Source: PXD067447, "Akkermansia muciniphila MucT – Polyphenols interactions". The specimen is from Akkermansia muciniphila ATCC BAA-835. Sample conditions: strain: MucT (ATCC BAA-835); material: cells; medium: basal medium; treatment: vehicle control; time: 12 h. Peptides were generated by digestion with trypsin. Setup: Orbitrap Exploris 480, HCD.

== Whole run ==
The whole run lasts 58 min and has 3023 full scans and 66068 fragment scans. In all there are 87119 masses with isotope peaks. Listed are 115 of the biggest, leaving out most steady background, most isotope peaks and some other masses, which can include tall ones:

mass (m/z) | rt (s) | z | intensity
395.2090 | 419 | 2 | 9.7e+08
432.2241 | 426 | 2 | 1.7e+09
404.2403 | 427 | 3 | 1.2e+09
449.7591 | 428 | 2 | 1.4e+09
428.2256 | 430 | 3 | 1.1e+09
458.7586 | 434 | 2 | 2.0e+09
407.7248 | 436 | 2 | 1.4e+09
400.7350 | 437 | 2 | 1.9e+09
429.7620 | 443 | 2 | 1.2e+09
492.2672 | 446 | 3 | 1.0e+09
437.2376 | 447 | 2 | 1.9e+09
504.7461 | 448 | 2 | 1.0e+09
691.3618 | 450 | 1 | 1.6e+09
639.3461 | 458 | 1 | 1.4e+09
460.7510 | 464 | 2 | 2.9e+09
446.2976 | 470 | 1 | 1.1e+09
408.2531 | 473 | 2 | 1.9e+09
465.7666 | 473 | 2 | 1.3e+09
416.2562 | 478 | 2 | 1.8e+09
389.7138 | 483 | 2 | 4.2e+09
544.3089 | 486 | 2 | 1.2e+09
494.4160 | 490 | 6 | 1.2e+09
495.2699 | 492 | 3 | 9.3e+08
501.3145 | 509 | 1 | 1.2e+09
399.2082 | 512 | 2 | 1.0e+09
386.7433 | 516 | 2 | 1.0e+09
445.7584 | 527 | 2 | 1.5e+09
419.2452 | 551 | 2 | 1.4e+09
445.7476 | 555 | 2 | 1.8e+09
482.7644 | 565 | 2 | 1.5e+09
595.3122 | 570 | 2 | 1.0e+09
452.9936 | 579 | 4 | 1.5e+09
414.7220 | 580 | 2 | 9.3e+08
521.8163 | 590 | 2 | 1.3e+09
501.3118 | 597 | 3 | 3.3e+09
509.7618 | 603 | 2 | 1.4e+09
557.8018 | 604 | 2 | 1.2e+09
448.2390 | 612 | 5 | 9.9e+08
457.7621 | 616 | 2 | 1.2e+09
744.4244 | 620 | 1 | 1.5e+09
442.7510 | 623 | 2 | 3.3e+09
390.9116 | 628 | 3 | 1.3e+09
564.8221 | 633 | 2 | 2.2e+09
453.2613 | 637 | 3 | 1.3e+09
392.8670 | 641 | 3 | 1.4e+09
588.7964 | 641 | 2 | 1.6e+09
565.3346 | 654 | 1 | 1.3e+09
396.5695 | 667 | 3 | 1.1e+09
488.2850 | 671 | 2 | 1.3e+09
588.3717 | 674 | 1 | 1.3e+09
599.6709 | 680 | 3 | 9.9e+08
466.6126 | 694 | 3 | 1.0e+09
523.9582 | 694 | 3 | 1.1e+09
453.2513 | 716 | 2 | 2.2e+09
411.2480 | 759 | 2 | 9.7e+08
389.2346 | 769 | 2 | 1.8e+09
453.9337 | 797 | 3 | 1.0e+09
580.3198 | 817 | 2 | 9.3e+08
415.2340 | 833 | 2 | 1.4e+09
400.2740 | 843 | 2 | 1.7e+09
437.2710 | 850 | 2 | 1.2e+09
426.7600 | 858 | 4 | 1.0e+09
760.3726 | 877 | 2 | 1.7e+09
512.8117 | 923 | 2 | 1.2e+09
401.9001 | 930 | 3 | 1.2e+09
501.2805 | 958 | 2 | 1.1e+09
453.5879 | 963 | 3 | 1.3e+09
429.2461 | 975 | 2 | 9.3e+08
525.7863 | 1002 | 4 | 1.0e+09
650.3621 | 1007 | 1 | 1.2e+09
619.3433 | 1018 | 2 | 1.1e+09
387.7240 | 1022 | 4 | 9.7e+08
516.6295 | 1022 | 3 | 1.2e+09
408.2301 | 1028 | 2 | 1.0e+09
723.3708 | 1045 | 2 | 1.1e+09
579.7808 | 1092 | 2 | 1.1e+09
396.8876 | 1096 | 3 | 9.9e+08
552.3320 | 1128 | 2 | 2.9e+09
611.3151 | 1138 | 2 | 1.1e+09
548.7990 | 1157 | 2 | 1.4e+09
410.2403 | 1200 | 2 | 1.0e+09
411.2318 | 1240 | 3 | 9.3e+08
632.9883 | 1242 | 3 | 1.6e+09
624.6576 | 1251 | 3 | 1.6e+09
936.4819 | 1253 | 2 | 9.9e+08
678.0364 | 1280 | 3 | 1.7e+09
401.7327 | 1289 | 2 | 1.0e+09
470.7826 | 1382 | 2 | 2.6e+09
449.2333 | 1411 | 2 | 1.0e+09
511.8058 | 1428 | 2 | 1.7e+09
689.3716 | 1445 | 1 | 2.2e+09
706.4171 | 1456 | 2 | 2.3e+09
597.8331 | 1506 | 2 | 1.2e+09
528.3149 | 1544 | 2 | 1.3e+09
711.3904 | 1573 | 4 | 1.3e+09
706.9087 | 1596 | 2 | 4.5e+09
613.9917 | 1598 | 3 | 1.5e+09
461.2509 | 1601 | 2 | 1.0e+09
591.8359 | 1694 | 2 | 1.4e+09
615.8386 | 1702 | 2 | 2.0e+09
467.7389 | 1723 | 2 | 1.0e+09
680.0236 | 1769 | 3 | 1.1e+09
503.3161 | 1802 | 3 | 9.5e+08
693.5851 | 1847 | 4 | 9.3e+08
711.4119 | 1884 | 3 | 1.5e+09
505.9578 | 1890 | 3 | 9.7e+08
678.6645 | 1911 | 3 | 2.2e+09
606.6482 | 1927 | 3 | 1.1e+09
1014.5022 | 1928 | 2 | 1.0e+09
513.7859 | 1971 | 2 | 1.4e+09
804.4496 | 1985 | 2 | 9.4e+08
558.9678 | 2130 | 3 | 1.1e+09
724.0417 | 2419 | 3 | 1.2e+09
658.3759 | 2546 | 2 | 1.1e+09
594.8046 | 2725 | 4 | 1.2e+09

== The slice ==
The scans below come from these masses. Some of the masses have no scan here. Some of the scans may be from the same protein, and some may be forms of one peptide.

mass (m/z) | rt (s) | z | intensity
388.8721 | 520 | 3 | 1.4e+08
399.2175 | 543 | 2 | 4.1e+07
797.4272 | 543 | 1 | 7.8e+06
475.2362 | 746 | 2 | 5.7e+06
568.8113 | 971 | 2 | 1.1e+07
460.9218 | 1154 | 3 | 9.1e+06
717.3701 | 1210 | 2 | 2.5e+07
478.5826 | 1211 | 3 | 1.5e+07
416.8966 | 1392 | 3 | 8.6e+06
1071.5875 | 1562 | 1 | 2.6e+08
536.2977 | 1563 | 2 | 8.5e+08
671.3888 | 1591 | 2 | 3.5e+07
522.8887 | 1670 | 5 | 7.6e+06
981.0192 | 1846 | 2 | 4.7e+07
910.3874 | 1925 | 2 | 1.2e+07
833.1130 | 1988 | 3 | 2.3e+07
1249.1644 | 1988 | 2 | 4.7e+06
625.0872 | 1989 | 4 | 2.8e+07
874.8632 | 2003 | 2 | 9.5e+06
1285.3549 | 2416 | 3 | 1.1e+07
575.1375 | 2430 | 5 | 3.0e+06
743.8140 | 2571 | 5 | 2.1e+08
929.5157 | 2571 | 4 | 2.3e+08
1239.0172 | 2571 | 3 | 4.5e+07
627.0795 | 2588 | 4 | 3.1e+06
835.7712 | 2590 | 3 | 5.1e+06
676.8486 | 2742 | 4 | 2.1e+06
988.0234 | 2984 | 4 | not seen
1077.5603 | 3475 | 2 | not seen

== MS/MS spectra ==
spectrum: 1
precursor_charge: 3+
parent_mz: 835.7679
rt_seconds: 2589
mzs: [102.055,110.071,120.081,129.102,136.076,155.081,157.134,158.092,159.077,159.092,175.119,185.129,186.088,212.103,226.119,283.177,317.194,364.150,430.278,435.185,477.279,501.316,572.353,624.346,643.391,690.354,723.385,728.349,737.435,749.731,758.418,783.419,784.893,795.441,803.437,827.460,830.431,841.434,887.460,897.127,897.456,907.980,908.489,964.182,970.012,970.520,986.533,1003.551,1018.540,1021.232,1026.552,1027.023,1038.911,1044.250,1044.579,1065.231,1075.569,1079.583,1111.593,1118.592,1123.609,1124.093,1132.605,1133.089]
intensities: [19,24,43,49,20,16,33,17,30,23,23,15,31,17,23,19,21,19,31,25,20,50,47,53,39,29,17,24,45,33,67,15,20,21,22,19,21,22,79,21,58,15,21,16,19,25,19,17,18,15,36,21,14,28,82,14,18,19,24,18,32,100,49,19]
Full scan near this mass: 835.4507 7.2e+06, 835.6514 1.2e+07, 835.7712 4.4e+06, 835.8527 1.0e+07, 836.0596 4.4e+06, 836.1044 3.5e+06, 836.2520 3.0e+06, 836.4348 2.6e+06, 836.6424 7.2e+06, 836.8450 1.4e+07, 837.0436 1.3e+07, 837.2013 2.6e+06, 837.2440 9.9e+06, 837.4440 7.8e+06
Candidate: SATPNSLFRHYLDSLIQQGTTR
Certainty: 90%
Source protein: Type-4 uracil-DNA glycosylase (Amuc_1116, B2UR57)
Annotated peaks: 175.12 = y1 +R, 690.35 = y6, 803.44 = y7 +I, 1003.55 = y9 +SL, 1118.59 = y10 +D, 159.08 = b2 +SA, 158.09 = y1-17, 986.53 = y9-17, 110.07 = H immonium, 120.08 = F immonium, 136.08 = Y immonium
Likely also present: NAGPGVSEFAIPAGTSAVRLTYKAPQPDAIINEVIFSSRK/5 at m/z 835.25, with 186.09 = b2, 477.28 = y4, 624.35 = y5, 737.44 = y6, 1079.58 = y9

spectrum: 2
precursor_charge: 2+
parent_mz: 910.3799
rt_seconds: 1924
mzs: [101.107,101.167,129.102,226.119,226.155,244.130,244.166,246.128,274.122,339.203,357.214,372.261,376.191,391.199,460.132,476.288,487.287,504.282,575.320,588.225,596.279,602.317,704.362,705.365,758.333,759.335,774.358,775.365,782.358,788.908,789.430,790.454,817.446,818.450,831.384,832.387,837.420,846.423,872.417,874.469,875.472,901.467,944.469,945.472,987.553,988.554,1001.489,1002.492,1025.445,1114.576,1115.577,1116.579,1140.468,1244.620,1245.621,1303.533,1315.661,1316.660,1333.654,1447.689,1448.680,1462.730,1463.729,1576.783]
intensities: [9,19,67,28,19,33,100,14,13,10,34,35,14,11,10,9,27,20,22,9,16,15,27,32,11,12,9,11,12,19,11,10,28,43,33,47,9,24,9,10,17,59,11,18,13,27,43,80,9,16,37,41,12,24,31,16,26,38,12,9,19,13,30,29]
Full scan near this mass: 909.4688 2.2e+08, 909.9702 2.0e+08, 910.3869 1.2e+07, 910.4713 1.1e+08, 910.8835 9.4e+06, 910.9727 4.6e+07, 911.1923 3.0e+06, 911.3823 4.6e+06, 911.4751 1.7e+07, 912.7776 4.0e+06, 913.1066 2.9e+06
Candidate: VC(+71.04)GWYDNEWGYSNR
Certainty: 40%
Source protein: Glyceraldehyde-3-phosphate dehydrogenase (Amuc_1417, B2UKW7), if the peptide is right
Annotated peaks: 376.19 = y3 +SNR, 596.28 = y5 +GY, 782.36 = y6 +W, 1025.45 = y8 +NE, 1140.47 = y9 +D, 1303.53 = y10 +Y, 274.12 = b2 +VC(+71.04), 246.13 = a2

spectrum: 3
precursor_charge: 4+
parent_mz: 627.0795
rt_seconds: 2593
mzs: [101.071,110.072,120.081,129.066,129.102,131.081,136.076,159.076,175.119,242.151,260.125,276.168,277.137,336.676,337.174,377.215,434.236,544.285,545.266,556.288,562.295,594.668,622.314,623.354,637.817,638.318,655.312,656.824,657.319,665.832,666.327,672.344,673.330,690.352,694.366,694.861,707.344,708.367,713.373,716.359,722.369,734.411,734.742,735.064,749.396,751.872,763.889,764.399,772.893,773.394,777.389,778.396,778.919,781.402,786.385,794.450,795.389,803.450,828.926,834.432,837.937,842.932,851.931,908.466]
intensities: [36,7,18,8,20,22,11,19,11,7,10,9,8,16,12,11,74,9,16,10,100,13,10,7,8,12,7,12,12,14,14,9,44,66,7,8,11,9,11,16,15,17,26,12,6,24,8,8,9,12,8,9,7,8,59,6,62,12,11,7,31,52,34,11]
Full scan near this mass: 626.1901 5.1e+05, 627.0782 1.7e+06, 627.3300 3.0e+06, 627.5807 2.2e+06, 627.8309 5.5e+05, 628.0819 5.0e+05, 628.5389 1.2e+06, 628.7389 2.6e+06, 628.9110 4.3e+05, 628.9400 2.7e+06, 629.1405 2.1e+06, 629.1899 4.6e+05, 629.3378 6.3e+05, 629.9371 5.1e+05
The same neutral mass as scan 1, in a different charge state and at about the same time. The peaks in common include scan 1's b2, y1 and y6.
Candidate: SATPNSLFRHYLDSLIQQGTTR
Certainty: 99%
Source protein: Type-4 uracil-DNA glycosylase (Amuc_1116, B2UR57)
Annotated peaks: 175.12 = y1 +R, 276.17 = y2 +T, 377.22 = y3 +T, 434.24 = y4 +G, 562.30 = y5 +Q, 690.35 = y6 +Q, 749.40 = y19^3, 159.08 = b2 +SA, 260.13 = b3 +T, 556.29 = b10^2, 637.82 = b11^2 +Y, 694.37 = b12^2 +L, 751.87 = b13^2 +D, 795.39 = b14^2 +S, 851.93 = b15^2 +L, 908.47 = b16^2 +I, 544.29 = y5-18, 545.27 = y5-17, 672.34 = y6-18, 673.33 = y6-17, 336.68 = y6-18^2, 786.39 = b14-18^2, 842.93 = b15-18^2, 131.08 = a2, 242.15 = internal-IQ, 101.07 = Q immonium, 110.07 = H immonium, 120.08 = F immonium, 136.08 = Y immonium, 638.32 = b11^2 isotope

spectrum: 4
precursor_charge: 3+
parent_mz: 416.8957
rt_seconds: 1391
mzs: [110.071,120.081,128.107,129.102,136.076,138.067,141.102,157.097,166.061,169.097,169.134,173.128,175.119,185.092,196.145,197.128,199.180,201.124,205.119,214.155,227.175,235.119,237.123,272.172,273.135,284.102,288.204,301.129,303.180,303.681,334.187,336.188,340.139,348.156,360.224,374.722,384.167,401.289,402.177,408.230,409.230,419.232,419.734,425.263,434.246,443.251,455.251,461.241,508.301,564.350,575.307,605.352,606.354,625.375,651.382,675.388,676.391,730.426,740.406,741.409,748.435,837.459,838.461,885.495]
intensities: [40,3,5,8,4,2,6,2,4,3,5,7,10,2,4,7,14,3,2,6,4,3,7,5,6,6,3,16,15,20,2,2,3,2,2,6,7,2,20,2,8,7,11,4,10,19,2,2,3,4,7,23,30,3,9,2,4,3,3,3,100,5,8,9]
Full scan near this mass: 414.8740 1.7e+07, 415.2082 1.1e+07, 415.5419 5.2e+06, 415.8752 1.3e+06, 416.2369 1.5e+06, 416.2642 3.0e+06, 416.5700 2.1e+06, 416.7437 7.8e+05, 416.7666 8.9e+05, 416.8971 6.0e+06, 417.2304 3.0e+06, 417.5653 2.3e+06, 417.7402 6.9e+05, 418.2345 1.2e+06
Candidate: VTYHPSYLLR
Certainty: 99%
Source protein: Type-4 uracil-DNA glycosylase (Amuc_1116, B2UR57)
Annotated peaks: 175.12 = y1 +R, 288.20 = y2 +L, 401.29 = y3 +L, 564.35 = y4 +Y, 651.38 = y5 +S, 748.44 = y6 +P, 374.72 = y6^2, 885.50 = y7 +H, 443.25 = y7^2, 575.31 = y9^2 +TY, 201.12 = b2 +VT, 730.43 = y6-18, 434.25 = y7-18^2, 173.13 = a2, 336.19 = a3, 157.10 = internal-PS-28, 185.09 = internal-PS, 199.18 = internal-LL-28, 227.18 = internal-LL, 235.12 = internal-HP, 273.14 = internal-YH-28, 301.13 = internal-YH, 348.16 = internal-PSY, 384.17 = internal-TYH-18, 402.18 = internal-TYH, 461.24 = internal-PSYL, 110.07 = H immonium, 136.08 = Y immonium

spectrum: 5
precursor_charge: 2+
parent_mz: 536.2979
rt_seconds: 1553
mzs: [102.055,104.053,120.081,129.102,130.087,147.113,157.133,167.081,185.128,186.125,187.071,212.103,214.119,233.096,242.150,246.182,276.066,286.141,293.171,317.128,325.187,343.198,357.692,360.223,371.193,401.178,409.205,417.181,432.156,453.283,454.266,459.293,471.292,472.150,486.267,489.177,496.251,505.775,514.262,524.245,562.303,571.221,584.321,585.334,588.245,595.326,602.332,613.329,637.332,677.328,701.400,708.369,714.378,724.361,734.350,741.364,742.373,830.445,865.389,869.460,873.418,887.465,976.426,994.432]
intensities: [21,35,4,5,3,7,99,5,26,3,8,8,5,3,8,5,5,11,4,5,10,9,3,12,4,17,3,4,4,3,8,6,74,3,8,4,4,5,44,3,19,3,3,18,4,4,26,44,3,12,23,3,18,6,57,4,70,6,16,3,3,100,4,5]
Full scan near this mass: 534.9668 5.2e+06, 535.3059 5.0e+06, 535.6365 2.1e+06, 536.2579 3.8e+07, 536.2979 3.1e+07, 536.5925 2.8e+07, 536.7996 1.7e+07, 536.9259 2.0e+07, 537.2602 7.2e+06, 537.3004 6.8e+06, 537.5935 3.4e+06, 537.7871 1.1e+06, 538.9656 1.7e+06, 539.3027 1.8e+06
Candidate: AIGEVMPNLK
Certainty: 99%
Source protein: Glyceraldehyde-3-phosphate dehydrogenase (Amuc_1417, B2UKW7)
Annotated peaks: 147.11 = y1 +K, 471.29 = y4 +PNL, 602.33 = y5 +M, 701.40 = y6 +V, 830.45 = y7 +E, 887.47 = y8 +G, 185.13 = b2 +AI, 242.15 = b3 +G, 371.19 = b4 +E, 129.10 = y1-18, 130.09 = y1-17, 453.28 = y4-18, 454.27 = y4-17, 869.46 = y8-18, 157.13 = a2, 343.20 = a4, 187.07 = internal-GE, 212.10 = internal-PN, 286.14 = internal-GEV, 325.19 = internal-PNL, 417.18 = internal-GEVM, 102.06 = E immonium, 104.05 = M immonium
Likely also present: ERDLVEMGDCVNVK/3 at m/z 536.26, with 246.18 = y2, 360.22 = y3, 401.18 = b3, 459.29 = y4, 514.26 = b4, 562.30 = y5, 613.33 = b5, 677.33 = y6, 734.35 = y7, 742.37 = b6, 865.39 = y8, 873.42 = b7, 994.43 = y9

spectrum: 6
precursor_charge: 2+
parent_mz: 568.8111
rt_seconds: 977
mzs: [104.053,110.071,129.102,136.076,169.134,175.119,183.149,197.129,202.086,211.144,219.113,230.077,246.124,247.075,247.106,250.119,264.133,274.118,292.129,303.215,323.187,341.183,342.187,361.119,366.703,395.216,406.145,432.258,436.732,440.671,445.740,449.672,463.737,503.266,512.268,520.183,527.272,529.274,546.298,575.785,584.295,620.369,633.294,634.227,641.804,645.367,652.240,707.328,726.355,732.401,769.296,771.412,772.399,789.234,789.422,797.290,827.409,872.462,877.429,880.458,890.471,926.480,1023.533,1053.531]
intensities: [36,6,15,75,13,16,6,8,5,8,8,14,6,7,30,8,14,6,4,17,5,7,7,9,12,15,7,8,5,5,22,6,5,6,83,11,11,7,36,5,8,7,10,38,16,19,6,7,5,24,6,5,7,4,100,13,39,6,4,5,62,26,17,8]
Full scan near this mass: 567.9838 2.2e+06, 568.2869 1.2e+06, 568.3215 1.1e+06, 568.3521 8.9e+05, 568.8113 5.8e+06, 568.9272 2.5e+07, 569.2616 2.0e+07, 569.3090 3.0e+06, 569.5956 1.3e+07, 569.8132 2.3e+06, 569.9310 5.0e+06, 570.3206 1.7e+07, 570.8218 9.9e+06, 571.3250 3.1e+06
Candidate: IPVTMRYEK
Certainty: 95%
Source protein: Probable dual-specificity RNA methyltransferase RlmN (rlmN, B2UNF2)
Annotated peaks: 726.36 = y5, 827.41 = y6 +T, 926.48 = y7 +V, 463.74 = y7^2, 1023.53 = y8 +P, 512.27 = y8^2, 211.14 = b2 +IP, 129.10 = y1-18, 503.27 = y8-18^2, 183.15 = a2, 104.05 = M immonium, 136.08 = Y immonium
Likely also present: QYMDNYTGSVNEKR/3 at m/z 568.93, with 175.12 = y1, 292.13 = b2, 303.22 = y2, 432.26 = y3, 546.30 = y4, 645.37 = y5, 652.24 = b5, 732.40 = y6, 789.42 = y7, 890.47 = y8, 1053.53 = y9

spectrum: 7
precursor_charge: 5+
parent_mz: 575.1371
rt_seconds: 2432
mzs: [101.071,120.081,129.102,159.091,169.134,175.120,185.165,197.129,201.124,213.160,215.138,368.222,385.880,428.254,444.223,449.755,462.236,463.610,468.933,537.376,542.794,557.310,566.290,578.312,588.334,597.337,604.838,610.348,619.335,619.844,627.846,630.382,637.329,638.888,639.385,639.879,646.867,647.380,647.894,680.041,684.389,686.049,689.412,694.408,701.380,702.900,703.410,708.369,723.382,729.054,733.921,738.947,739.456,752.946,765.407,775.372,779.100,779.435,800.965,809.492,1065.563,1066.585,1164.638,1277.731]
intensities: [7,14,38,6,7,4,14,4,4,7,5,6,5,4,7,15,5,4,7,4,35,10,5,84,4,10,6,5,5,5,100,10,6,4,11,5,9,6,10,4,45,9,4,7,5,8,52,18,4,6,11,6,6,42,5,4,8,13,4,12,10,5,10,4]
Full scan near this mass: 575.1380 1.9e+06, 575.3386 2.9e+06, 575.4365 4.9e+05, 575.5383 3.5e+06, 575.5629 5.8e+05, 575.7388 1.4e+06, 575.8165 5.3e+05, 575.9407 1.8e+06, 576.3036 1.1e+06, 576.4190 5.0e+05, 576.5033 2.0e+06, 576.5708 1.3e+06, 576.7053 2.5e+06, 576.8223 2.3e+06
Candidate: LVKPVPSDRLATQVLVAWYHAVRPR
Certainty: 90%
Source protein: YcxB-like protein domain-containing protein (Amuc_2047, B2UP86)
Annotated peaks: 175.12 = y1 +R, 368.22 = y6^2, 449.76 = y7^2 +Y, 542.79 = y8^2 +W, 578.31 = y9^2 +A, 385.88 = y9^3, 627.85 = y10^2 +V, 684.39 = y11^2 +L, 733.92 = y12^2 +V, 779.10 = y20^3, 213.16 = b2 +LV, 537.38 = b5 +KPV, 639.39 = b12^2, 703.41 = b13^2 +Q, 752.95 = b14^2 +V, 809.49 = b15^2 +L, 619.34 = y10-17^2, 630.38 = b12-18^2, 694.41 = b13-18^2, 800.97 = b15-17^2, 1164.64 = b21-17^2, 185.17 = a2, 169.13 = internal-PV-28, 197.13 = internal-PV, 101.07 = Q immonium, 159.09 = W immonium, 779.44 = y20^3 isotope

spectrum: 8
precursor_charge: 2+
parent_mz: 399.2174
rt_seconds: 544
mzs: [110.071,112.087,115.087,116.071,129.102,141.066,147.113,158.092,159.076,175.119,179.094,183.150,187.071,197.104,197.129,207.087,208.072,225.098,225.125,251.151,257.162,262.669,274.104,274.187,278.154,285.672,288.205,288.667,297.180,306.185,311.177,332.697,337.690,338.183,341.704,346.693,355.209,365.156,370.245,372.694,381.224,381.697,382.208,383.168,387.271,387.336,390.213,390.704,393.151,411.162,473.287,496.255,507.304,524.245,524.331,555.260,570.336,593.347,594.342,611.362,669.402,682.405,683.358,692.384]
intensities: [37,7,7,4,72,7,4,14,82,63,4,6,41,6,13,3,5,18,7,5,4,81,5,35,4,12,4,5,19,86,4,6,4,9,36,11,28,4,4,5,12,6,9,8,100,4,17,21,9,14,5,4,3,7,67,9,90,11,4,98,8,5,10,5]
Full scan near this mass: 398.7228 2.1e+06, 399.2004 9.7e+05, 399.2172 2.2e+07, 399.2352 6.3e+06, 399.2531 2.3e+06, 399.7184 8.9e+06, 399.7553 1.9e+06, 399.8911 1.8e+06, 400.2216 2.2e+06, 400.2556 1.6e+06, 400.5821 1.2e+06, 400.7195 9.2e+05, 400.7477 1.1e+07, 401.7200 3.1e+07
Candidate: DASHLVR
Certainty: 99%
Source protein: Probable dual-specificity RNA methyltransferase RlmN (rlmN, B2UNF2)
Annotated peaks: 175.12 = y1 +R, 274.19 = y2 +V, 387.27 = y3 +L, 524.33 = y4 +H, 262.67 = y4^2, 611.36 = y5 +S, 306.19 = y5^2, 682.41 = y6 +A, 341.70 = y6^2, 187.07 = b2 +DA, 274.10 = b3 +S, 411.16 = b4 +H, 524.25 = b5 +L, 158.09 = y1-17, 257.16 = y2-17, 370.25 = y3-17, 507.30 = y4-17, 593.35 = y5-18, 297.18 = y5-18^2, 332.70 = y6-18^2, 393.15 = b4-18, 159.08 = a2, 383.17 = a4, 496.26 = a5, 390.21 = precursor-18^2, 390.70 = precursor-17^2, 197.10 = internal-SH-28, 207.09 = internal-SH-18, 225.10 = internal-SH, 251.15 = internal-HL, 338.18 = internal-SHL, 110.07 = H immonium, 112.09 = R-17 immonium

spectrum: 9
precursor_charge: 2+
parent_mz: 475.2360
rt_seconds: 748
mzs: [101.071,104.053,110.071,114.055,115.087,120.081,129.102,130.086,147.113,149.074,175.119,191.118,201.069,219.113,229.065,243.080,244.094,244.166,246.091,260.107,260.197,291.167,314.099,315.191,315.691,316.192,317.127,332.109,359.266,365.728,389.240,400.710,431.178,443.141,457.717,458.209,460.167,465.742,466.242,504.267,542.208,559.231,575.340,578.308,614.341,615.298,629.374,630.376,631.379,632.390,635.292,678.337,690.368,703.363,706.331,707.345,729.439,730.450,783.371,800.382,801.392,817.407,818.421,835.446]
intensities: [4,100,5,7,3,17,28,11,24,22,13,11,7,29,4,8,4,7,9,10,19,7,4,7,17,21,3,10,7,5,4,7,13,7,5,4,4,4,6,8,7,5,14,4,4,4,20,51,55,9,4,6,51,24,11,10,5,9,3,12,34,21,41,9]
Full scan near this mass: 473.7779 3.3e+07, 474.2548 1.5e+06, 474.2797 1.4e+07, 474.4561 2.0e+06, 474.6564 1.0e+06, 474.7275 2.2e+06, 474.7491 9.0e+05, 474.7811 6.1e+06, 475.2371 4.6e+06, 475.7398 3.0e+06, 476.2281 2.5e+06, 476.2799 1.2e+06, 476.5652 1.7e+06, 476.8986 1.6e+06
Candidate: MQDSEVIK
Certainty: 99%
Source protein: YcxB-like protein domain-containing protein (Amuc_2047, B2UP86)
Annotated peaks: 147.11 = y1 +K, 260.20 = y2 +I, 359.27 = y3 +V, 575.34 = y5 +SE, 690.37 = y6 +D, 818.42 = y7 +Q, 260.11 = b2 +MQ, 129.10 = y1-18, 130.09 = y1-17, 801.39 = y7-17, 400.71 = y7-18^2, 243.08 = b2-17, 314.10 = internal-DSE-18, 332.11 = internal-DSE, 431.18 = internal-DSEV, 460.17 = internal-QDSE, 101.07 = Q immonium, 104.05 = M immonium
Likely also present: MNAQDELK/2 at m/z 474.73, with 246.09 = b2, 317.13 = b3, 389.24 = y3, 504.27 = y4, 703.36 = y6, 817.41 = y7

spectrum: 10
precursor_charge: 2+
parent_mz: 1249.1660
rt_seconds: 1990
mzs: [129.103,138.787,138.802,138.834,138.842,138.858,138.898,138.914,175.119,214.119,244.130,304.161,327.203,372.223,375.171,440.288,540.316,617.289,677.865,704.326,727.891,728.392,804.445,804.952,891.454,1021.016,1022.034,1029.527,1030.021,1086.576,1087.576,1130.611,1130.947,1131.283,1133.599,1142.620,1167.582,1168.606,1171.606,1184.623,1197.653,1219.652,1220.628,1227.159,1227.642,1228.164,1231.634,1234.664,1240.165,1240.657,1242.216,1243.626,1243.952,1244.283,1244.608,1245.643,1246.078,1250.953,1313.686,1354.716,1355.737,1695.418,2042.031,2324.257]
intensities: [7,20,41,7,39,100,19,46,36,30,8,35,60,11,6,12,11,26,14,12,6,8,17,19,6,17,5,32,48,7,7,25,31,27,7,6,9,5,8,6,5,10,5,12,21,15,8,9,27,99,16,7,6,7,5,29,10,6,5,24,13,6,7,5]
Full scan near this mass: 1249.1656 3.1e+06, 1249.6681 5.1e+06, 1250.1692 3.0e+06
Candidate: VNLIPYNTVEGLPWKRPSEER
Certainty: 90%
Source protein: Probable dual-specificity RNA methyltransferase RlmN (rlmN, B2UNF2)
Annotated peaks: 175.12 = y1 +R, 304.16 = y2 +E, 617.29 = y5 +PSE, 1087.58 = y8 +WKR, 1184.62 = y9 +P, 1354.72 = y11 +GL, 677.87 = y11^2, 1029.53 = y17^2, 1142.62 = y19^2 +LI, 214.12 = b2 +VN, 327.20 = b3 +L, 440.29 = b4 +I, 1167.58 = y9-17, 1021.02 = y17-17^2, 1133.60 = y19-18^2, 1240.17 = precursor-18^2, 1240.66 = precursor-17^2, 704.33 = internal-PYNTVE, 1030.02 = y17^2 isotope

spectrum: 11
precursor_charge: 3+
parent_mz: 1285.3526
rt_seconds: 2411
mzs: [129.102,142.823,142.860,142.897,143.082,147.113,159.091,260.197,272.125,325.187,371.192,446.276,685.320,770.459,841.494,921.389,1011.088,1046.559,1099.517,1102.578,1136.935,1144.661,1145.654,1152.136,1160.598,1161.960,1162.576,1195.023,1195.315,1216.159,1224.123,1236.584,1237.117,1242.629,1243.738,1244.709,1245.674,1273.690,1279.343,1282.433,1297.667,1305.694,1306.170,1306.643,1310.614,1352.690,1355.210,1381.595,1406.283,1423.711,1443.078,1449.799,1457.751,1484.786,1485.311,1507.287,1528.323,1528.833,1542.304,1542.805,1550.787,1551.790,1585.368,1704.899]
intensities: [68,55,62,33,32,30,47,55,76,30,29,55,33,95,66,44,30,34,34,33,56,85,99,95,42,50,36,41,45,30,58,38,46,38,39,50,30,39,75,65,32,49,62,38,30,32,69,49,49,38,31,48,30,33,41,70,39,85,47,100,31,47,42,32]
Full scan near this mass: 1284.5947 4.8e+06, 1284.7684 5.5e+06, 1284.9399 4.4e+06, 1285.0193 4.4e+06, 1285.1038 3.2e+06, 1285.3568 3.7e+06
Candidate: none found

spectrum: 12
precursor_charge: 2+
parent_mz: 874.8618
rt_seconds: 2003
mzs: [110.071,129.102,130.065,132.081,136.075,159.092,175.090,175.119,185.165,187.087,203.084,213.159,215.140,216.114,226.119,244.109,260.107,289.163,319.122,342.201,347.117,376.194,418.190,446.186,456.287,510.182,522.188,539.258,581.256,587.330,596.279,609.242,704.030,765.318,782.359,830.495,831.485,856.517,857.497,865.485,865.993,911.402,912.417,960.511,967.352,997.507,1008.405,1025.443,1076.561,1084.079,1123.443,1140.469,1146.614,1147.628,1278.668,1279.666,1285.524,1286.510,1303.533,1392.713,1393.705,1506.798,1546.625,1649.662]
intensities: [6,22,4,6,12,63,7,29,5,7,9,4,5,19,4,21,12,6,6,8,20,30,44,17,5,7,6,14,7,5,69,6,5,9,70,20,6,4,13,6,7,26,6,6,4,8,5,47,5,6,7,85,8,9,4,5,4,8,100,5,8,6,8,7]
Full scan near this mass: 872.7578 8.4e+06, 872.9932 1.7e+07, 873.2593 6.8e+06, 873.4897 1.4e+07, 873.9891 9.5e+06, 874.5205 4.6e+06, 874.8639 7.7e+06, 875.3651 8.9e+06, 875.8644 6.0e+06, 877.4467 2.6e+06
Candidate: VCGWYDNEWGYSNR
Certainty: 99%
Source protein: Glyceraldehyde-3-phosphate dehydrogenase (Amuc_1417, B2UKW7)
Annotated peaks: 175.12 = y1 +R, 289.16 = y2 +N, 376.19 = y3 +S, 539.26 = y4 +Y, 596.28 = y5 +G, 782.36 = y6 +W, 911.40 = y7 +E, 1025.44 = y8 +N, 1140.47 = y9 +D, 1303.53 = y10 +Y, 1546.63 = y12 +GW, 1649.66 = y13 +C, 203.08 = b2 +VC, 260.11 = b3 +G, 446.19 = b4 +W, 609.24 = b5 +Y, 967.35 = b8 +DNE, 1008.41 = y8-17, 1123.44 = y9-17, 1285.52 = y10-18, 1286.51 = y10-17, 175.09 = a2, 418.19 = a4, 581.26 = a5, 216.11 = internal-GW-28, 244.11 = internal-GW, 347.12 = internal-CGW, 510.18 = internal-CGWY, 136.08 = Y immonium, 159.09 = W immonium

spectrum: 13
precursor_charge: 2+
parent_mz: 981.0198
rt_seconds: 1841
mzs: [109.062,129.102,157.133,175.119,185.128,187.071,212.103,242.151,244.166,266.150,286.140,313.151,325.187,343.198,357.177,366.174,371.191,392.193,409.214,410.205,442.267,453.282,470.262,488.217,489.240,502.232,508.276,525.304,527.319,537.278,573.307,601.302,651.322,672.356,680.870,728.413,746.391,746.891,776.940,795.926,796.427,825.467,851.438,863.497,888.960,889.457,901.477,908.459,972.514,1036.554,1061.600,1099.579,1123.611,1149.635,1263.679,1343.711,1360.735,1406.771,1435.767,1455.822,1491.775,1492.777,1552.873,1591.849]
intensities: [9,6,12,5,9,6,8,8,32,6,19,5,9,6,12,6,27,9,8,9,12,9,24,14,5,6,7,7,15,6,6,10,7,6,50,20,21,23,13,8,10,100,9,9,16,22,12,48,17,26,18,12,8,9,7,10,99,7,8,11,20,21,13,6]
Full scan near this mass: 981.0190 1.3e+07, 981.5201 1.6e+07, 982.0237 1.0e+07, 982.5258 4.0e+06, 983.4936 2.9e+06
Against scan 5, this peptide measures about 889.44 Da heavier. Shared peaks include that scan's b2, b3 and b4. Shifted by that mass: scan 5's y1 to 1036.55 (y10 here), y4 to 1360.74 (y13 here), y5 to 1491.78 (y14 here).
Candidate: AIGEVMPNLKGSLNGASFR
Certainty: 99%
Source protein: Glyceraldehyde-3-phosphate dehydrogenase (Amuc_1417, B2UKW7)
Annotated peaks: 175.12 = y1 +R, 537.28 = y5, 651.32 = y6 +N, 851.44 = y8 +SL, 908.46 = y9 +G, 1036.55 = y10 +K, 1149.64 = y11 +L, 1263.68 = y12 +N, 1360.74 = y13 +P, 680.87 = y13^2, 1491.78 = y14 +M, 746.39 = y14^2, 795.93 = y15^2 +V, 888.96 = y17^2 +GE, 185.13 = b2 +AI, 242.15 = b3 +G, 371.19 = b4 +E, 470.26 = b5 +V, 601.30 = b6 +M, 392.19 = y3-17, 1343.71 = y13-17, 672.36 = y13-17^2, 157.13 = a2, 343.20 = a4, 442.27 = a5, 573.31 = a6, 972.51 = precursor-17^2, 187.07 = internal-GE, 212.10 = internal-PN, 286.14 = internal-GEV, 325.19 = internal-PNL, 453.28 = internal-PNLK, 746.89 = y14^2 isotope, 796.43 = y15^2 isotope, 889.46 = y17^2 isotope, 1492.78 = y14 isotope

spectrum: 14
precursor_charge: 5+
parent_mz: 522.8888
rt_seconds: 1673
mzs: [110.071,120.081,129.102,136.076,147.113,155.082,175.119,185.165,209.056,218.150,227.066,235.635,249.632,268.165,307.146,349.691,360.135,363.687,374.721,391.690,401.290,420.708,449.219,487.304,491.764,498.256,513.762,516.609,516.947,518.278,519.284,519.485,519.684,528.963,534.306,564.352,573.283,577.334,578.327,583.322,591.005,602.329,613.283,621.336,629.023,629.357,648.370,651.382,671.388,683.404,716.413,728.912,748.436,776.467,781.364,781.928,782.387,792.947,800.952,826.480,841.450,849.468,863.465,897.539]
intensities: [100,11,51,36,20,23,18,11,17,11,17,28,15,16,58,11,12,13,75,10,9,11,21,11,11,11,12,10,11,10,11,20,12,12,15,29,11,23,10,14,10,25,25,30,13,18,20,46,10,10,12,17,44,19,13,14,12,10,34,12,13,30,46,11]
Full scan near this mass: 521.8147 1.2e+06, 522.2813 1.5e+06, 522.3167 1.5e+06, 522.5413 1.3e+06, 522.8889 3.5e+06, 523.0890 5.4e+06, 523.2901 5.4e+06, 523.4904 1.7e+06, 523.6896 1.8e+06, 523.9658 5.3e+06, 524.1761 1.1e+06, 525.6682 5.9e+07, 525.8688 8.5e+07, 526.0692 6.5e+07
Against scan 4, the neutral mass is about 1361.74 Da heavier. The peaks in common include scan 4's y1, y3, y4, y5, y6 and y6^2.
Candidate: GRFHDLNGIPVRVTYHPSYLLR
Certainty: 99%
Source protein: Type-4 uracil-DNA glycosylase (Amuc_1116, B2UR57)
Annotated peaks: 175.12 = y1 +R, 401.29 = y3 +LL, 564.35 = y4 +Y, 651.38 = y5 +S, 748.44 = y6 +P, 374.72 = y6^2, 800.95 = y13^2, 534.31 = y13^3, 591.01 = y15^3 +GI, 629.02 = y16^3 +N, 498.26 = b4, 249.63 = b4^2, 613.28 = b5 +D, 307.15 = b5^2, 363.69 = b6^2 +L, 420.71 = b7^2 +N, 449.22 = b8^2 +G, 781.93 = b14^2, 863.47 = b15^2 +Y, 519.28 = precursor-18^5, 519.49 = precursor-17^5, 268.17 = internal-GIP, 716.41 = internal-PVRVTY, 110.07 = H immonium, 120.08 = F immonium, 136.08 = Y immonium, 519.68 = precursor-17^5 isotope, 629.36 = y16^3 isotope

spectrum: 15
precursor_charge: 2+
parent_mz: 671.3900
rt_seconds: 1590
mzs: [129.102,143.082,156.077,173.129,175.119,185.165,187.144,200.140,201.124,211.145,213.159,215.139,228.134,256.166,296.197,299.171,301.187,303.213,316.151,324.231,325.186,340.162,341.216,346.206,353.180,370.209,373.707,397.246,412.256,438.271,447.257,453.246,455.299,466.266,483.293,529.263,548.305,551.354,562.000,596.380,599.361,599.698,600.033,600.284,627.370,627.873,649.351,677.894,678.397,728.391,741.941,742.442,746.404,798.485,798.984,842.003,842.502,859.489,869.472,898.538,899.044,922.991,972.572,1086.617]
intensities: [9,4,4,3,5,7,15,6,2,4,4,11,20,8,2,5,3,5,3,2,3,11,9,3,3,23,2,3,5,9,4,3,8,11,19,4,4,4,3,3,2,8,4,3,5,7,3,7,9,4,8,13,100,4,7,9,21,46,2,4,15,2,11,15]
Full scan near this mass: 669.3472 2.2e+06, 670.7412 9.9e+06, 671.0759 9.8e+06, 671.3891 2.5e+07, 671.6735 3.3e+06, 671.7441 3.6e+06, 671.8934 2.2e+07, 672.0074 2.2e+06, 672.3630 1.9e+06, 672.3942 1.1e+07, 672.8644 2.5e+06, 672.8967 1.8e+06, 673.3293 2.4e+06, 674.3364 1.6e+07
Candidate: AAINIIPTTTGAAK
Certainty: 99%
Source protein: Glyceraldehyde-3-phosphate dehydrogenase (Amuc_1417, B2UKW7)
Annotated peaks: 346.21 = y4, 447.26 = y5 +T, 548.31 = y6 +T, 649.35 = y7 +T, 746.40 = y8 +P, 373.71 = y8^2, 859.49 = y9 +I, 972.57 = y10 +I, 1086.62 = y11 +N, 143.08 = b2 +AA, 256.17 = b3 +I, 370.21 = b4 +N, 483.29 = b5 +I, 596.38 = b6 +I, 129.10 = y1-18, 200.14 = y2-18, 201.12 = y2-17, 728.39 = y8-18, 353.18 = b4-17, 466.27 = b5-17, 455.30 = a5, 211.15 = internal-IP, 228.13 = internal-IN, 299.17 = internal-AIN, 341.22 = internal-INI, 412.26 = internal-AINI, 438.27 = internal-NIIP, 529.26 = internal-PTTTGA

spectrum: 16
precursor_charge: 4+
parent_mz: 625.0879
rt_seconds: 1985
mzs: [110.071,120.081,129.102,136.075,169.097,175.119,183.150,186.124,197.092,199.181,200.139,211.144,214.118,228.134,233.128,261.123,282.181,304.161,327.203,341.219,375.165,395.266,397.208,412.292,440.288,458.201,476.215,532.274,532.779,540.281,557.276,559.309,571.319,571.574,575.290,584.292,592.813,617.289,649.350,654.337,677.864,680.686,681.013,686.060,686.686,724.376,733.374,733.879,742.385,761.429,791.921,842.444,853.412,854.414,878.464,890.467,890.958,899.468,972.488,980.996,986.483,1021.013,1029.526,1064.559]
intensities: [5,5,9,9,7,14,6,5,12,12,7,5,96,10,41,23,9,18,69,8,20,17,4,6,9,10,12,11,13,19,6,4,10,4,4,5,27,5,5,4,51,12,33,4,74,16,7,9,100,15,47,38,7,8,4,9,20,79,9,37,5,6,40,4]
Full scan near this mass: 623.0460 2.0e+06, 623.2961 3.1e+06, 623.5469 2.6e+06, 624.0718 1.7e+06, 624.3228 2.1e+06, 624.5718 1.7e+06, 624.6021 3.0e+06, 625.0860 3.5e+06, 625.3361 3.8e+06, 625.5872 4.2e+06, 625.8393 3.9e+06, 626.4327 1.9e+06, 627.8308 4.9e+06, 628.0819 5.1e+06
The same neutral mass as scan 10, at another charge and at about the same time. The peaks in common include scan 10's b2, b3, b4, y1, y2, y5, y11^2 and y17^2.
Candidate: VNLIPYNTVEGLPWKRPSEER
Certainty: 99%
Source protein: Probable dual-specificity RNA methyltransferase RlmN (rlmN, B2UNF2)
Annotated peaks: 175.12 = y1 +R, 304.16 = y2 +E, 617.29 = y5 +PSE, 592.81 = y9^2, 649.35 = y10^2 +L, 677.86 = y11^2 +G, 742.39 = y12^2 +E, 791.92 = y13^2 +V, 842.44 = y14^2 +T, 899.47 = y15^2 +N, 981.00 = y16^2 +Y, 654.34 = y16^3, 1029.53 = y17^2 +P, 686.69 = y17^3, 724.38 = y18^3 +I, 214.12 = b2 +VN, 327.20 = b3 +L, 440.29 = b4 +I, 733.37 = y12-18^2, 733.88 = y12-17^2, 890.47 = y15-18^2, 890.96 = y15-17^2, 972.49 = y16-17^2, 1021.01 = y17-17^2, 197.09 = b2-17, 186.12 = a2, 412.29 = a4, 183.15 = internal-IP-28, 200.14 = internal-NL-28, 211.14 = internal-IP, 228.13 = internal-NL, 233.13 = internal-PY-28, 261.12 = internal-PY, 341.22 = internal-NLI, 375.17 = internal-PYN, 397.21 = internal-EGLP, 476.22 = internal-PYNT, 136.08 = Y immonium

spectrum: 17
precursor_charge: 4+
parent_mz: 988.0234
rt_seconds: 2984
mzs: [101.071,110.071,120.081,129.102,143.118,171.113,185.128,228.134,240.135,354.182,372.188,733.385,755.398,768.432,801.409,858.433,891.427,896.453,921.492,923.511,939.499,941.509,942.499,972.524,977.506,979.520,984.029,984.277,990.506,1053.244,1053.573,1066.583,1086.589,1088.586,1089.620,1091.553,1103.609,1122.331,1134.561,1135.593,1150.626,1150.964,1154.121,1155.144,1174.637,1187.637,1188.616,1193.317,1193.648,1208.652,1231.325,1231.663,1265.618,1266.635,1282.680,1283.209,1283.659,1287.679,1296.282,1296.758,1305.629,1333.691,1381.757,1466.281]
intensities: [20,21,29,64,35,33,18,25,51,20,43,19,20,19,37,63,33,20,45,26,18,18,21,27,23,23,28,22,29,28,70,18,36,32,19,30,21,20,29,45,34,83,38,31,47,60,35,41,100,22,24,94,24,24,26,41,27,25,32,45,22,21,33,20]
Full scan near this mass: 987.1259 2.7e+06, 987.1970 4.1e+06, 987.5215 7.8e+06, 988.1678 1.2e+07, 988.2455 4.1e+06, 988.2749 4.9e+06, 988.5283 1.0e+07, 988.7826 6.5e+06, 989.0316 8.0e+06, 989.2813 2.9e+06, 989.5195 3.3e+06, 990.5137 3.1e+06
Candidate: GSLNGASFRVPTPTGSLTDFVAVLKKDVTVEEVNAAMK
Certainty: 90%
Source protein: Glyceraldehyde-3-phosphate dehydrogenase (Amuc_1417, B2UKW7)
Annotated peaks: 891.43 = y8, 990.51 = y9 +V, 1091.55 = y10 +T, 1305.63 = y12 +DV, 1103.61 = y20^2, 1154.12 = y21^2 +T, 1282.68 = y24^2 +GSL, 1381.76 = y26^2 +PT, 921.49 = y26^3, 1150.63 = y32^3, 1193.32 = y34^3 +GA, 1231.33 = y35^3 +N, 372.19 = b4, 1086.59 = b11, 1187.64 = b12 +T, 1088.59 = b22^2, 129.10 = y1-18, 240.14 = b3-18, 354.18 = b4-18, 1266.64 = b13-18, 120.08 = F immonium, 1150.96 = y32^3 isotope, 1193.65 = y34^3 isotope, 1231.66 = y35^3 isotope

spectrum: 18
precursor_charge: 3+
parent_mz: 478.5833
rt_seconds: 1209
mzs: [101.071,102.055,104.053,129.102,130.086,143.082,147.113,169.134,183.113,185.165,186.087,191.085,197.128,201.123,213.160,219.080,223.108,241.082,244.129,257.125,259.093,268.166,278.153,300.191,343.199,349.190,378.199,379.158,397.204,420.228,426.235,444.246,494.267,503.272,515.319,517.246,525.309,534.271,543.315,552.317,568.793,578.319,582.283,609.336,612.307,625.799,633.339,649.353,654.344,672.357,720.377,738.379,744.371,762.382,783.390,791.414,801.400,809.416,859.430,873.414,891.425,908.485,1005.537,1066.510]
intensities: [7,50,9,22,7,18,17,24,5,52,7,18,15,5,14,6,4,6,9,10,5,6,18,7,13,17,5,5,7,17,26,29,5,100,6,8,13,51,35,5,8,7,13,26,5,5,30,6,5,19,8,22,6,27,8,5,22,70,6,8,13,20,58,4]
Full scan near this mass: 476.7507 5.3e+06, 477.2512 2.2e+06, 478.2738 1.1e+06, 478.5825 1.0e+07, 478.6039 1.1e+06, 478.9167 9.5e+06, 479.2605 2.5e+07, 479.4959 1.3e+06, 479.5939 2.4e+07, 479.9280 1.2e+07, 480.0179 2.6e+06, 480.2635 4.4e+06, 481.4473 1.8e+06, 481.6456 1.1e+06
Candidate: KDVTVEEVNAAMK
Certainty: 99%
Source protein: Glyceraldehyde-3-phosphate dehydrogenase (Amuc_1417, B2UKW7)
Annotated peaks: 147.11 = y1 +K, 278.15 = y2 +M, 349.19 = y3 +A, 420.23 = y4 +A, 534.27 = y5 +N, 633.34 = y6 +V, 762.38 = y7 +E, 891.43 = y8 +E, 244.13 = b2 +KD, 343.20 = b3 +V, 444.25 = b4 +T, 543.32 = b5 +V, 672.36 = b6 +E, 801.40 = b7 +E, 129.10 = y1-18, 130.09 = y1-17, 517.25 = y5-17, 744.37 = y7-18, 873.41 = y8-18, 426.24 = b4-18, 525.31 = b5-18, 654.34 = b6-18, 783.39 = b7-18, 515.32 = a5, 257.13 = internal-NAA, 102.06 = E immonium, 104.05 = M immonium
Likely also present: LVSMPVAEGGYGKK/3 at m/z 479.26, with 213.16 = b2, 300.19 = b3, 552.32 = y5, 609.34 = y6, 738.38 = y7, 809.42 = y8, 908.49 = y9, 1005.54 = y10

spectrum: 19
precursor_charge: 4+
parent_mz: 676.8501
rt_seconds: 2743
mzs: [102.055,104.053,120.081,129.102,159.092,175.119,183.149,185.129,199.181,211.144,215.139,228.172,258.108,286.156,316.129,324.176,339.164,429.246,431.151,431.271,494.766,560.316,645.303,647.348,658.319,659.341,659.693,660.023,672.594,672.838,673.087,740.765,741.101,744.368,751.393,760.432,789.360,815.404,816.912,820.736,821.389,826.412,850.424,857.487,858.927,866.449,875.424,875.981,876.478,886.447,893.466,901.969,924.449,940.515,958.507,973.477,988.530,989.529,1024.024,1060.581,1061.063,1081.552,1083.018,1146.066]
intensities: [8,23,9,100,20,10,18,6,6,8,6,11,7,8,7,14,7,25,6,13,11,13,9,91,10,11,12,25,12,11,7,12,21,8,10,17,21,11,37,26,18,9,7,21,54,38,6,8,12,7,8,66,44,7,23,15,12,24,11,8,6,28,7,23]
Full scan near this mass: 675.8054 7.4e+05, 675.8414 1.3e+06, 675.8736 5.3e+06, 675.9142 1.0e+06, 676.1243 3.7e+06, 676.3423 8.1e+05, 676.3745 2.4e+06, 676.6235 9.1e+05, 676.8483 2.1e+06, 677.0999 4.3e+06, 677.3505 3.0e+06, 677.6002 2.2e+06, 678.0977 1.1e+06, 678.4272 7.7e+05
Candidate: KVWEDMLAVMERLDMPISEKQR
Certainty: 99%
Source protein: Type-4 uracil-DNA glycosylase (Amuc_1116, B2UR57)
Annotated peaks: 175.12 = y1 +R, 431.27 = y3 +KQ, 560.32 = y4 +E, 647.35 = y5 +S, 324.18 = y5^2, 760.43 = y6 +I, 857.49 = y7 +P, 429.25 = y7^2, 988.53 = y8 +M, 494.77 = y8^2, 751.39 = y12^2, 816.91 = y13^2 +M, 866.45 = y14^2 +V, 901.97 = y15^2 +A, 958.51 = y16^2 +L, 1024.02 = y17^2 +M, 1081.55 = y18^2 +D, 1146.07 = y19^2 +E, 826.41 = y20^3 +W, 228.17 = b2 +KV, 658.32 = b5 +WED, 789.36 = b6 +M, 973.48 = b8 +LA, 858.93 = b14^2, 924.45 = b15^2 +M, 286.16 = y2-17, 893.47 = y15-17^2, 211.14 = b2-17, 850.42 = b14-17^2, 672.59 = precursor-17^4, 185.13 = internal-LA, 316.13 = internal-WE, 102.06 = E immonium, 104.05 = M immonium, 159.09 = W immonium

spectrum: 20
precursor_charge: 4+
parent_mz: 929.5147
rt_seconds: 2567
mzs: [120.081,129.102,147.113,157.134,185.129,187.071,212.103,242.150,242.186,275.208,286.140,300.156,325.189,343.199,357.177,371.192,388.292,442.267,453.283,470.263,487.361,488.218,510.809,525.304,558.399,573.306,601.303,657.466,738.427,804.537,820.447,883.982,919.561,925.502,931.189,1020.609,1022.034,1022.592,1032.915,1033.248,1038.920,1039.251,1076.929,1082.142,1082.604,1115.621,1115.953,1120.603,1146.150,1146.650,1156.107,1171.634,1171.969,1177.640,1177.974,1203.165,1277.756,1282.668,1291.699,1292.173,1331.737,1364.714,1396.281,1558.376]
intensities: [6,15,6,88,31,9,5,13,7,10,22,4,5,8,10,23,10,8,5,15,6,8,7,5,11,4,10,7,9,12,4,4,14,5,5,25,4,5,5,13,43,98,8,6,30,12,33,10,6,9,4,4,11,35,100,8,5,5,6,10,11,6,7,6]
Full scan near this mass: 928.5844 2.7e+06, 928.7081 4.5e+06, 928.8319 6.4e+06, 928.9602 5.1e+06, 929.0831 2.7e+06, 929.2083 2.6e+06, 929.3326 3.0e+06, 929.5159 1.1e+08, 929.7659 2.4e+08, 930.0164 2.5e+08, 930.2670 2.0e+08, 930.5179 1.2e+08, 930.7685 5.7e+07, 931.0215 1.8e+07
Against scan 13, the neutral mass is about 1754.00 Da heavier. Recurring here: scan 13's b2, b3, b4, b5 and b6.
Candidate: AIGEVMPNLKGSLNGASFRVPTPTGSLTDFVAVLKK
Certainty: 99%
Source protein: Glyceraldehyde-3-phosphate dehydrogenase (Amuc_1417, B2UKW7)
Annotated peaks: 147.11 = y1 +K, 275.21 = y2 +K, 388.29 = y3 +L, 487.36 = y4 +V, 558.40 = y5 +A, 657.47 = y6 +V, 804.54 = y7 +F, 919.56 = y8 +D, 1020.61 = y9 +T, 510.81 = y9^2, 1277.76 = y12 +GSL, 738.43 = y14^2 +PT, 1146.15 = y22^2, 1203.17 = y23^2 +N, 1331.74 = y26^2 +GSL, 1038.92 = y30^3, 1082.60 = y31^3 +M, 1115.62 = y32^3 +V, 1177.64 = y34^3 +GE, 185.13 = b2 +AI, 242.15 = b3 +G, 371.19 = b4 +E, 470.26 = b5 +V, 601.30 = b6 +M, 1120.60 = b22^2, 129.10 = y1-18, 1282.67 = b26-18^2, 157.13 = a2, 343.20 = a4, 442.27 = a5, 573.31 = a6, 187.07 = internal-GE, 212.10 = internal-PN, 242.19 = internal-LK, 286.14 = internal-GEV, 300.16 = internal-IGE, 325.19 = internal-PNL, 357.18 = internal-TPTG, 453.28 = internal-PNLK, 120.08 = F immonium, 1039.25 = y30^3 isotope, 1115.95 = y32^3 isotope, 1146.65 = y22^2 isotope, 1177.97 = y34^3 isotope

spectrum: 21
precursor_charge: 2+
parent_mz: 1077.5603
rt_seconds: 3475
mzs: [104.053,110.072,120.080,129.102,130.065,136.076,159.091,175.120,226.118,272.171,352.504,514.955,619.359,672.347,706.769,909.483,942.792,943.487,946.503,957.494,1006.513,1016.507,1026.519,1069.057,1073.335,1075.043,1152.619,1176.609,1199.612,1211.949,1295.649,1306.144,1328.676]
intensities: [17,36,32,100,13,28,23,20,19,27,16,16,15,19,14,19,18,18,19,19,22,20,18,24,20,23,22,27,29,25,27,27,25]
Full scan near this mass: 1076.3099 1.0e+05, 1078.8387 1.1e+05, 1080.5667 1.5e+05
Candidate: unassigned

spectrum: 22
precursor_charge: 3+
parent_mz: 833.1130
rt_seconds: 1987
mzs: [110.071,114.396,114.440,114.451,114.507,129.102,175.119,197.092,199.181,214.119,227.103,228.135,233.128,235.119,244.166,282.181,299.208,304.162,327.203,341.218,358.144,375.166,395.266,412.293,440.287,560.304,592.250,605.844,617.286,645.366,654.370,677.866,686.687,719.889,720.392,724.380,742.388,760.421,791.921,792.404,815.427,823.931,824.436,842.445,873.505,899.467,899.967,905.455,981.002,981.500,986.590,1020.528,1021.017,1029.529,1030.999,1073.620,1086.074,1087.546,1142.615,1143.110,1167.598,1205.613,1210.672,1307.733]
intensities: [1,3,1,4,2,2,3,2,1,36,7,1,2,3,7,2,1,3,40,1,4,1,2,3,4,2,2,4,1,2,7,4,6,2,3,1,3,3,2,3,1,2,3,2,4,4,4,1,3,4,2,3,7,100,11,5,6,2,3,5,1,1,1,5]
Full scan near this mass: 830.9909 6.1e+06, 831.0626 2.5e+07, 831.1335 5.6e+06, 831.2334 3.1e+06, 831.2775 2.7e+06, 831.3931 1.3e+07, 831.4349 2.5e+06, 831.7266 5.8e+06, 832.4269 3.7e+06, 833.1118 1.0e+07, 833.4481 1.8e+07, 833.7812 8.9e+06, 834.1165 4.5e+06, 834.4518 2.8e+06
Same neutral mass as scan 10, at another charge and at about the same time. The peaks in common include that scan's b3, b4, y1, y2, y5, y11^2, y17^2 and y19^2.
Candidate: VNLIPYNTVEGLPWKRPSEER
Certainty: 99%
Source protein: Probable dual-specificity RNA methyltransferase RlmN (rlmN, B2UNF2)
Annotated peaks: 175.12 = y1 +R, 304.16 = y2 +E, 617.29 = y5 +PSE, 677.87 = y11^2, 742.39 = y12^2 +E, 791.92 = y13^2 +V, 842.45 = y14^2 +T, 899.47 = y15^2 +N, 981.00 = y16^2 +Y, 1029.53 = y17^2 +P, 1086.07 = y18^2 +I, 724.38 = y18^3, 1142.62 = y19^2 +L, 214.12 = b2 +VN, 327.20 = b3 +L, 440.29 = b4 +I, 1167.60 = y9-17, 1020.53 = y17-18^2, 1021.02 = y17-17^2, 197.09 = b2-17, 299.21 = a3, 412.29 = a4, 228.14 = internal-NL, 341.22 = internal-NLI, 375.17 = internal-PYN, 899.97 = y15^2 isotope, 981.50 = y16^2 isotope, 1143.11 = y19^2 isotope

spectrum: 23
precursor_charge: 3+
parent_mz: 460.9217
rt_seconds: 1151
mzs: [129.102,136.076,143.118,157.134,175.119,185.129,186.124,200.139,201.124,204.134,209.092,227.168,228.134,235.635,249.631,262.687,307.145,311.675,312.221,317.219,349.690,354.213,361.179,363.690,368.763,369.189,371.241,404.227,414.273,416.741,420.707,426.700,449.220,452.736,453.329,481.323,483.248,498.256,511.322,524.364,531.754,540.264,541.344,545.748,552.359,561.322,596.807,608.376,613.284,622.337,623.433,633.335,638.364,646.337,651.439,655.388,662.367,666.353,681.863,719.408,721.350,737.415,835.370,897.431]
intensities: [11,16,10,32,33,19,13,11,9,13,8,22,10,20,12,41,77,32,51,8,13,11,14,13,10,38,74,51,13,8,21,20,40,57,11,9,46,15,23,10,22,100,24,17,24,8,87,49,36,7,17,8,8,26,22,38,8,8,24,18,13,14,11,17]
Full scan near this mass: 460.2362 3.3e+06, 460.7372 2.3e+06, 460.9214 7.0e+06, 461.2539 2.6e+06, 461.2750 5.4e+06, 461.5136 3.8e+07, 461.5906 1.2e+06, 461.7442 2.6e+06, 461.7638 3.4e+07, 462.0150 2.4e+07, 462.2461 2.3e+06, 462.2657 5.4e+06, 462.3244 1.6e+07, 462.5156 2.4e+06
Against scan 14, this peptide measures about 1229.66 Da lighter. Recurring here: scan 14's b4, b4^2, b5, b5^2, b6^2, b7^2, b8^2 and y1. Moved by the same mass, divided by the ion's charge: scan 14's y13^2 to 186.12 (y3^2 here).
Candidate: GRFHDLNGIPVR
Certainty: 99%
Source protein: Type-4 uracil-DNA glycosylase (Amuc_1116, B2UR57)
Annotated peaks: 175.12 = y1 +R, 371.24 = y3 +PV, 186.12 = y3^2, 541.34 = y5 +GI, 655.39 = y6 +N, 662.37 = y11^2, 498.26 = b4, 249.63 = b4^2, 613.28 = b5 +D, 307.15 = b5^2, 363.69 = b6^2 +L, 420.71 = b7^2 +N, 897.43 = b8 +G, 449.22 = b8^2, 354.21 = y3-17, 638.36 = y6-17
Likely also present: AIEPPPGIK/2 at m/z 461.27, with 185.13 = b2, 317.22 = y3, 414.27 = y4, 511.32 = y5, 608.38 = y6, 737.42 = y7

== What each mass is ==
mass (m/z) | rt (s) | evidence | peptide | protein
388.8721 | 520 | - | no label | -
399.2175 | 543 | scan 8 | DASHLVR | rlmN
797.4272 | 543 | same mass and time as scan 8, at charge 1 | DASHLVR | rlmN
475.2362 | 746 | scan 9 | MQDSEVIK | YcxB-like protein domain-containing protein (B2UP86)
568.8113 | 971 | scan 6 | IPVTMRYEK | rlmN
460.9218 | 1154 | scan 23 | GRFHDLNGIPVR | Type-4 uracil-DNA glycosylase (B2UR57)
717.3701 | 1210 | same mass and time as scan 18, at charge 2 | KDVTVEEVNAAMK | Glyceraldehyde-3-phosphate dehydrogenase (B2UKW7)
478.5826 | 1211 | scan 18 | KDVTVEEVNAAMK | Glyceraldehyde-3-phosphate dehydrogenase (B2UKW7)
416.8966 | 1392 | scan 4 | VTYHPSYLLR | Type-4 uracil-DNA glycosylase (B2UR57)
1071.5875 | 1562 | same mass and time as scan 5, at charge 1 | AIGEVMPNLK | Glyceraldehyde-3-phosphate dehydrogenase (B2UKW7)
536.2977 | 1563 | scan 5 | AIGEVMPNLK | Glyceraldehyde-3-phosphate dehydrogenase (B2UKW7)
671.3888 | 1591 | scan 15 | AAINIIPTTTGAAK | Glyceraldehyde-3-phosphate dehydrogenase (B2UKW7)
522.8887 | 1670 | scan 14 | GRFHDLNGIPVRVTYHPSYLLR | Type-4 uracil-DNA glycosylase (B2UR57)
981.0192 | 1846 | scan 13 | AIGEVMPNLKGSLNGASFR | Glyceraldehyde-3-phosphate dehydrogenase (B2UKW7)
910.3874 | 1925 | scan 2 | VC(+71.04)GWYDNEWGYSNR (only a guess) | Glyceraldehyde-3-phosphate dehydrogenase (B2UKW7), if the peptide is right
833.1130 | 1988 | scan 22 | VNLIPYNTVEGLPWKRPSEER | rlmN
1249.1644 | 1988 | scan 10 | VNLIPYNTVEGLPWKRPSEER | rlmN
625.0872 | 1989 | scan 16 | VNLIPYNTVEGLPWKRPSEER | rlmN
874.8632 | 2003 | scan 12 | VCGWYDNEWGYSNR | Glyceraldehyde-3-phosphate dehydrogenase (B2UKW7)
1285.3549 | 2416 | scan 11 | no label | -
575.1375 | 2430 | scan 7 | LVKPVPSDRLATQVLVAWYHAVRPR | YcxB-like protein domain-containing protein (B2UP86)
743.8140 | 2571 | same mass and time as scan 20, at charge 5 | AIGEVMPNLKGSLNGASFRVPTPTGSLTDFVAVLKK | Glyceraldehyde-3-phosphate dehydrogenase (B2UKW7)
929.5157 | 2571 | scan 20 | AIGEVMPNLKGSLNGASFRVPTPTGSLTDFVAVLKK | Glyceraldehyde-3-phosphate dehydrogenase (B2UKW7)
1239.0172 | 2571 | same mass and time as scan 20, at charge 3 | AIGEVMPNLKGSLNGASFRVPTPTGSLTDFVAVLKK | Glyceraldehyde-3-phosphate dehydrogenase (B2UKW7)
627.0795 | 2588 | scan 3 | SATPNSLFRHYLDSLIQQGTTR | Type-4 uracil-DNA glycosylase (B2UR57)
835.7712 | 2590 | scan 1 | SATPNSLFRHYLDSLIQQGTTR | Type-4 uracil-DNA glycosylase (B2UR57)
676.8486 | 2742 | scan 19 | KVWEDMLAVMERLDMPISEKQR | Type-4 uracil-DNA glycosylase (B2UR57)
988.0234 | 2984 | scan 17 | GSLNGASFRVPTPTGSLTDFVAVLKKDVTVEEVNAAMK | Glyceraldehyde-3-phosphate dehydrogenase (B2UKW7)
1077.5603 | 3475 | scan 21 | no label | -

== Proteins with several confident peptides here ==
- Scans 1, 3, 4, 14, 19 and 23: 5 peptides of Type-4 uracil-DNA glycosylase (Amuc_1116, B2UR57). These scans cover residues 2-23, 247-268 and 277-298 of its 305 residues.
- Scans 5, 12, 13, 15, 17, 18 and 20: 7 peptides of Glyceraldehyde-3-phosphate dehydrogenase (Amuc_1417, B2UKW7). These scans cover residues 200-261 and 308-321 of its 341 residues. Scan 2 may belong here too.
- Scans 6, 8, 10, 16 and 22: 3 peptides of Probable dual-specificity RNA methyltransferase RlmN (rlmN, B2UNF2). These scans cover residues 278-284, 293-313 and 326-334 of its 359 residues.
- Scans 7 and 9: 2 peptides of YcxB-like protein domain-containing protein (Amuc_2047, B2UP86). These scans cover residues 2-34 of its 179 residues.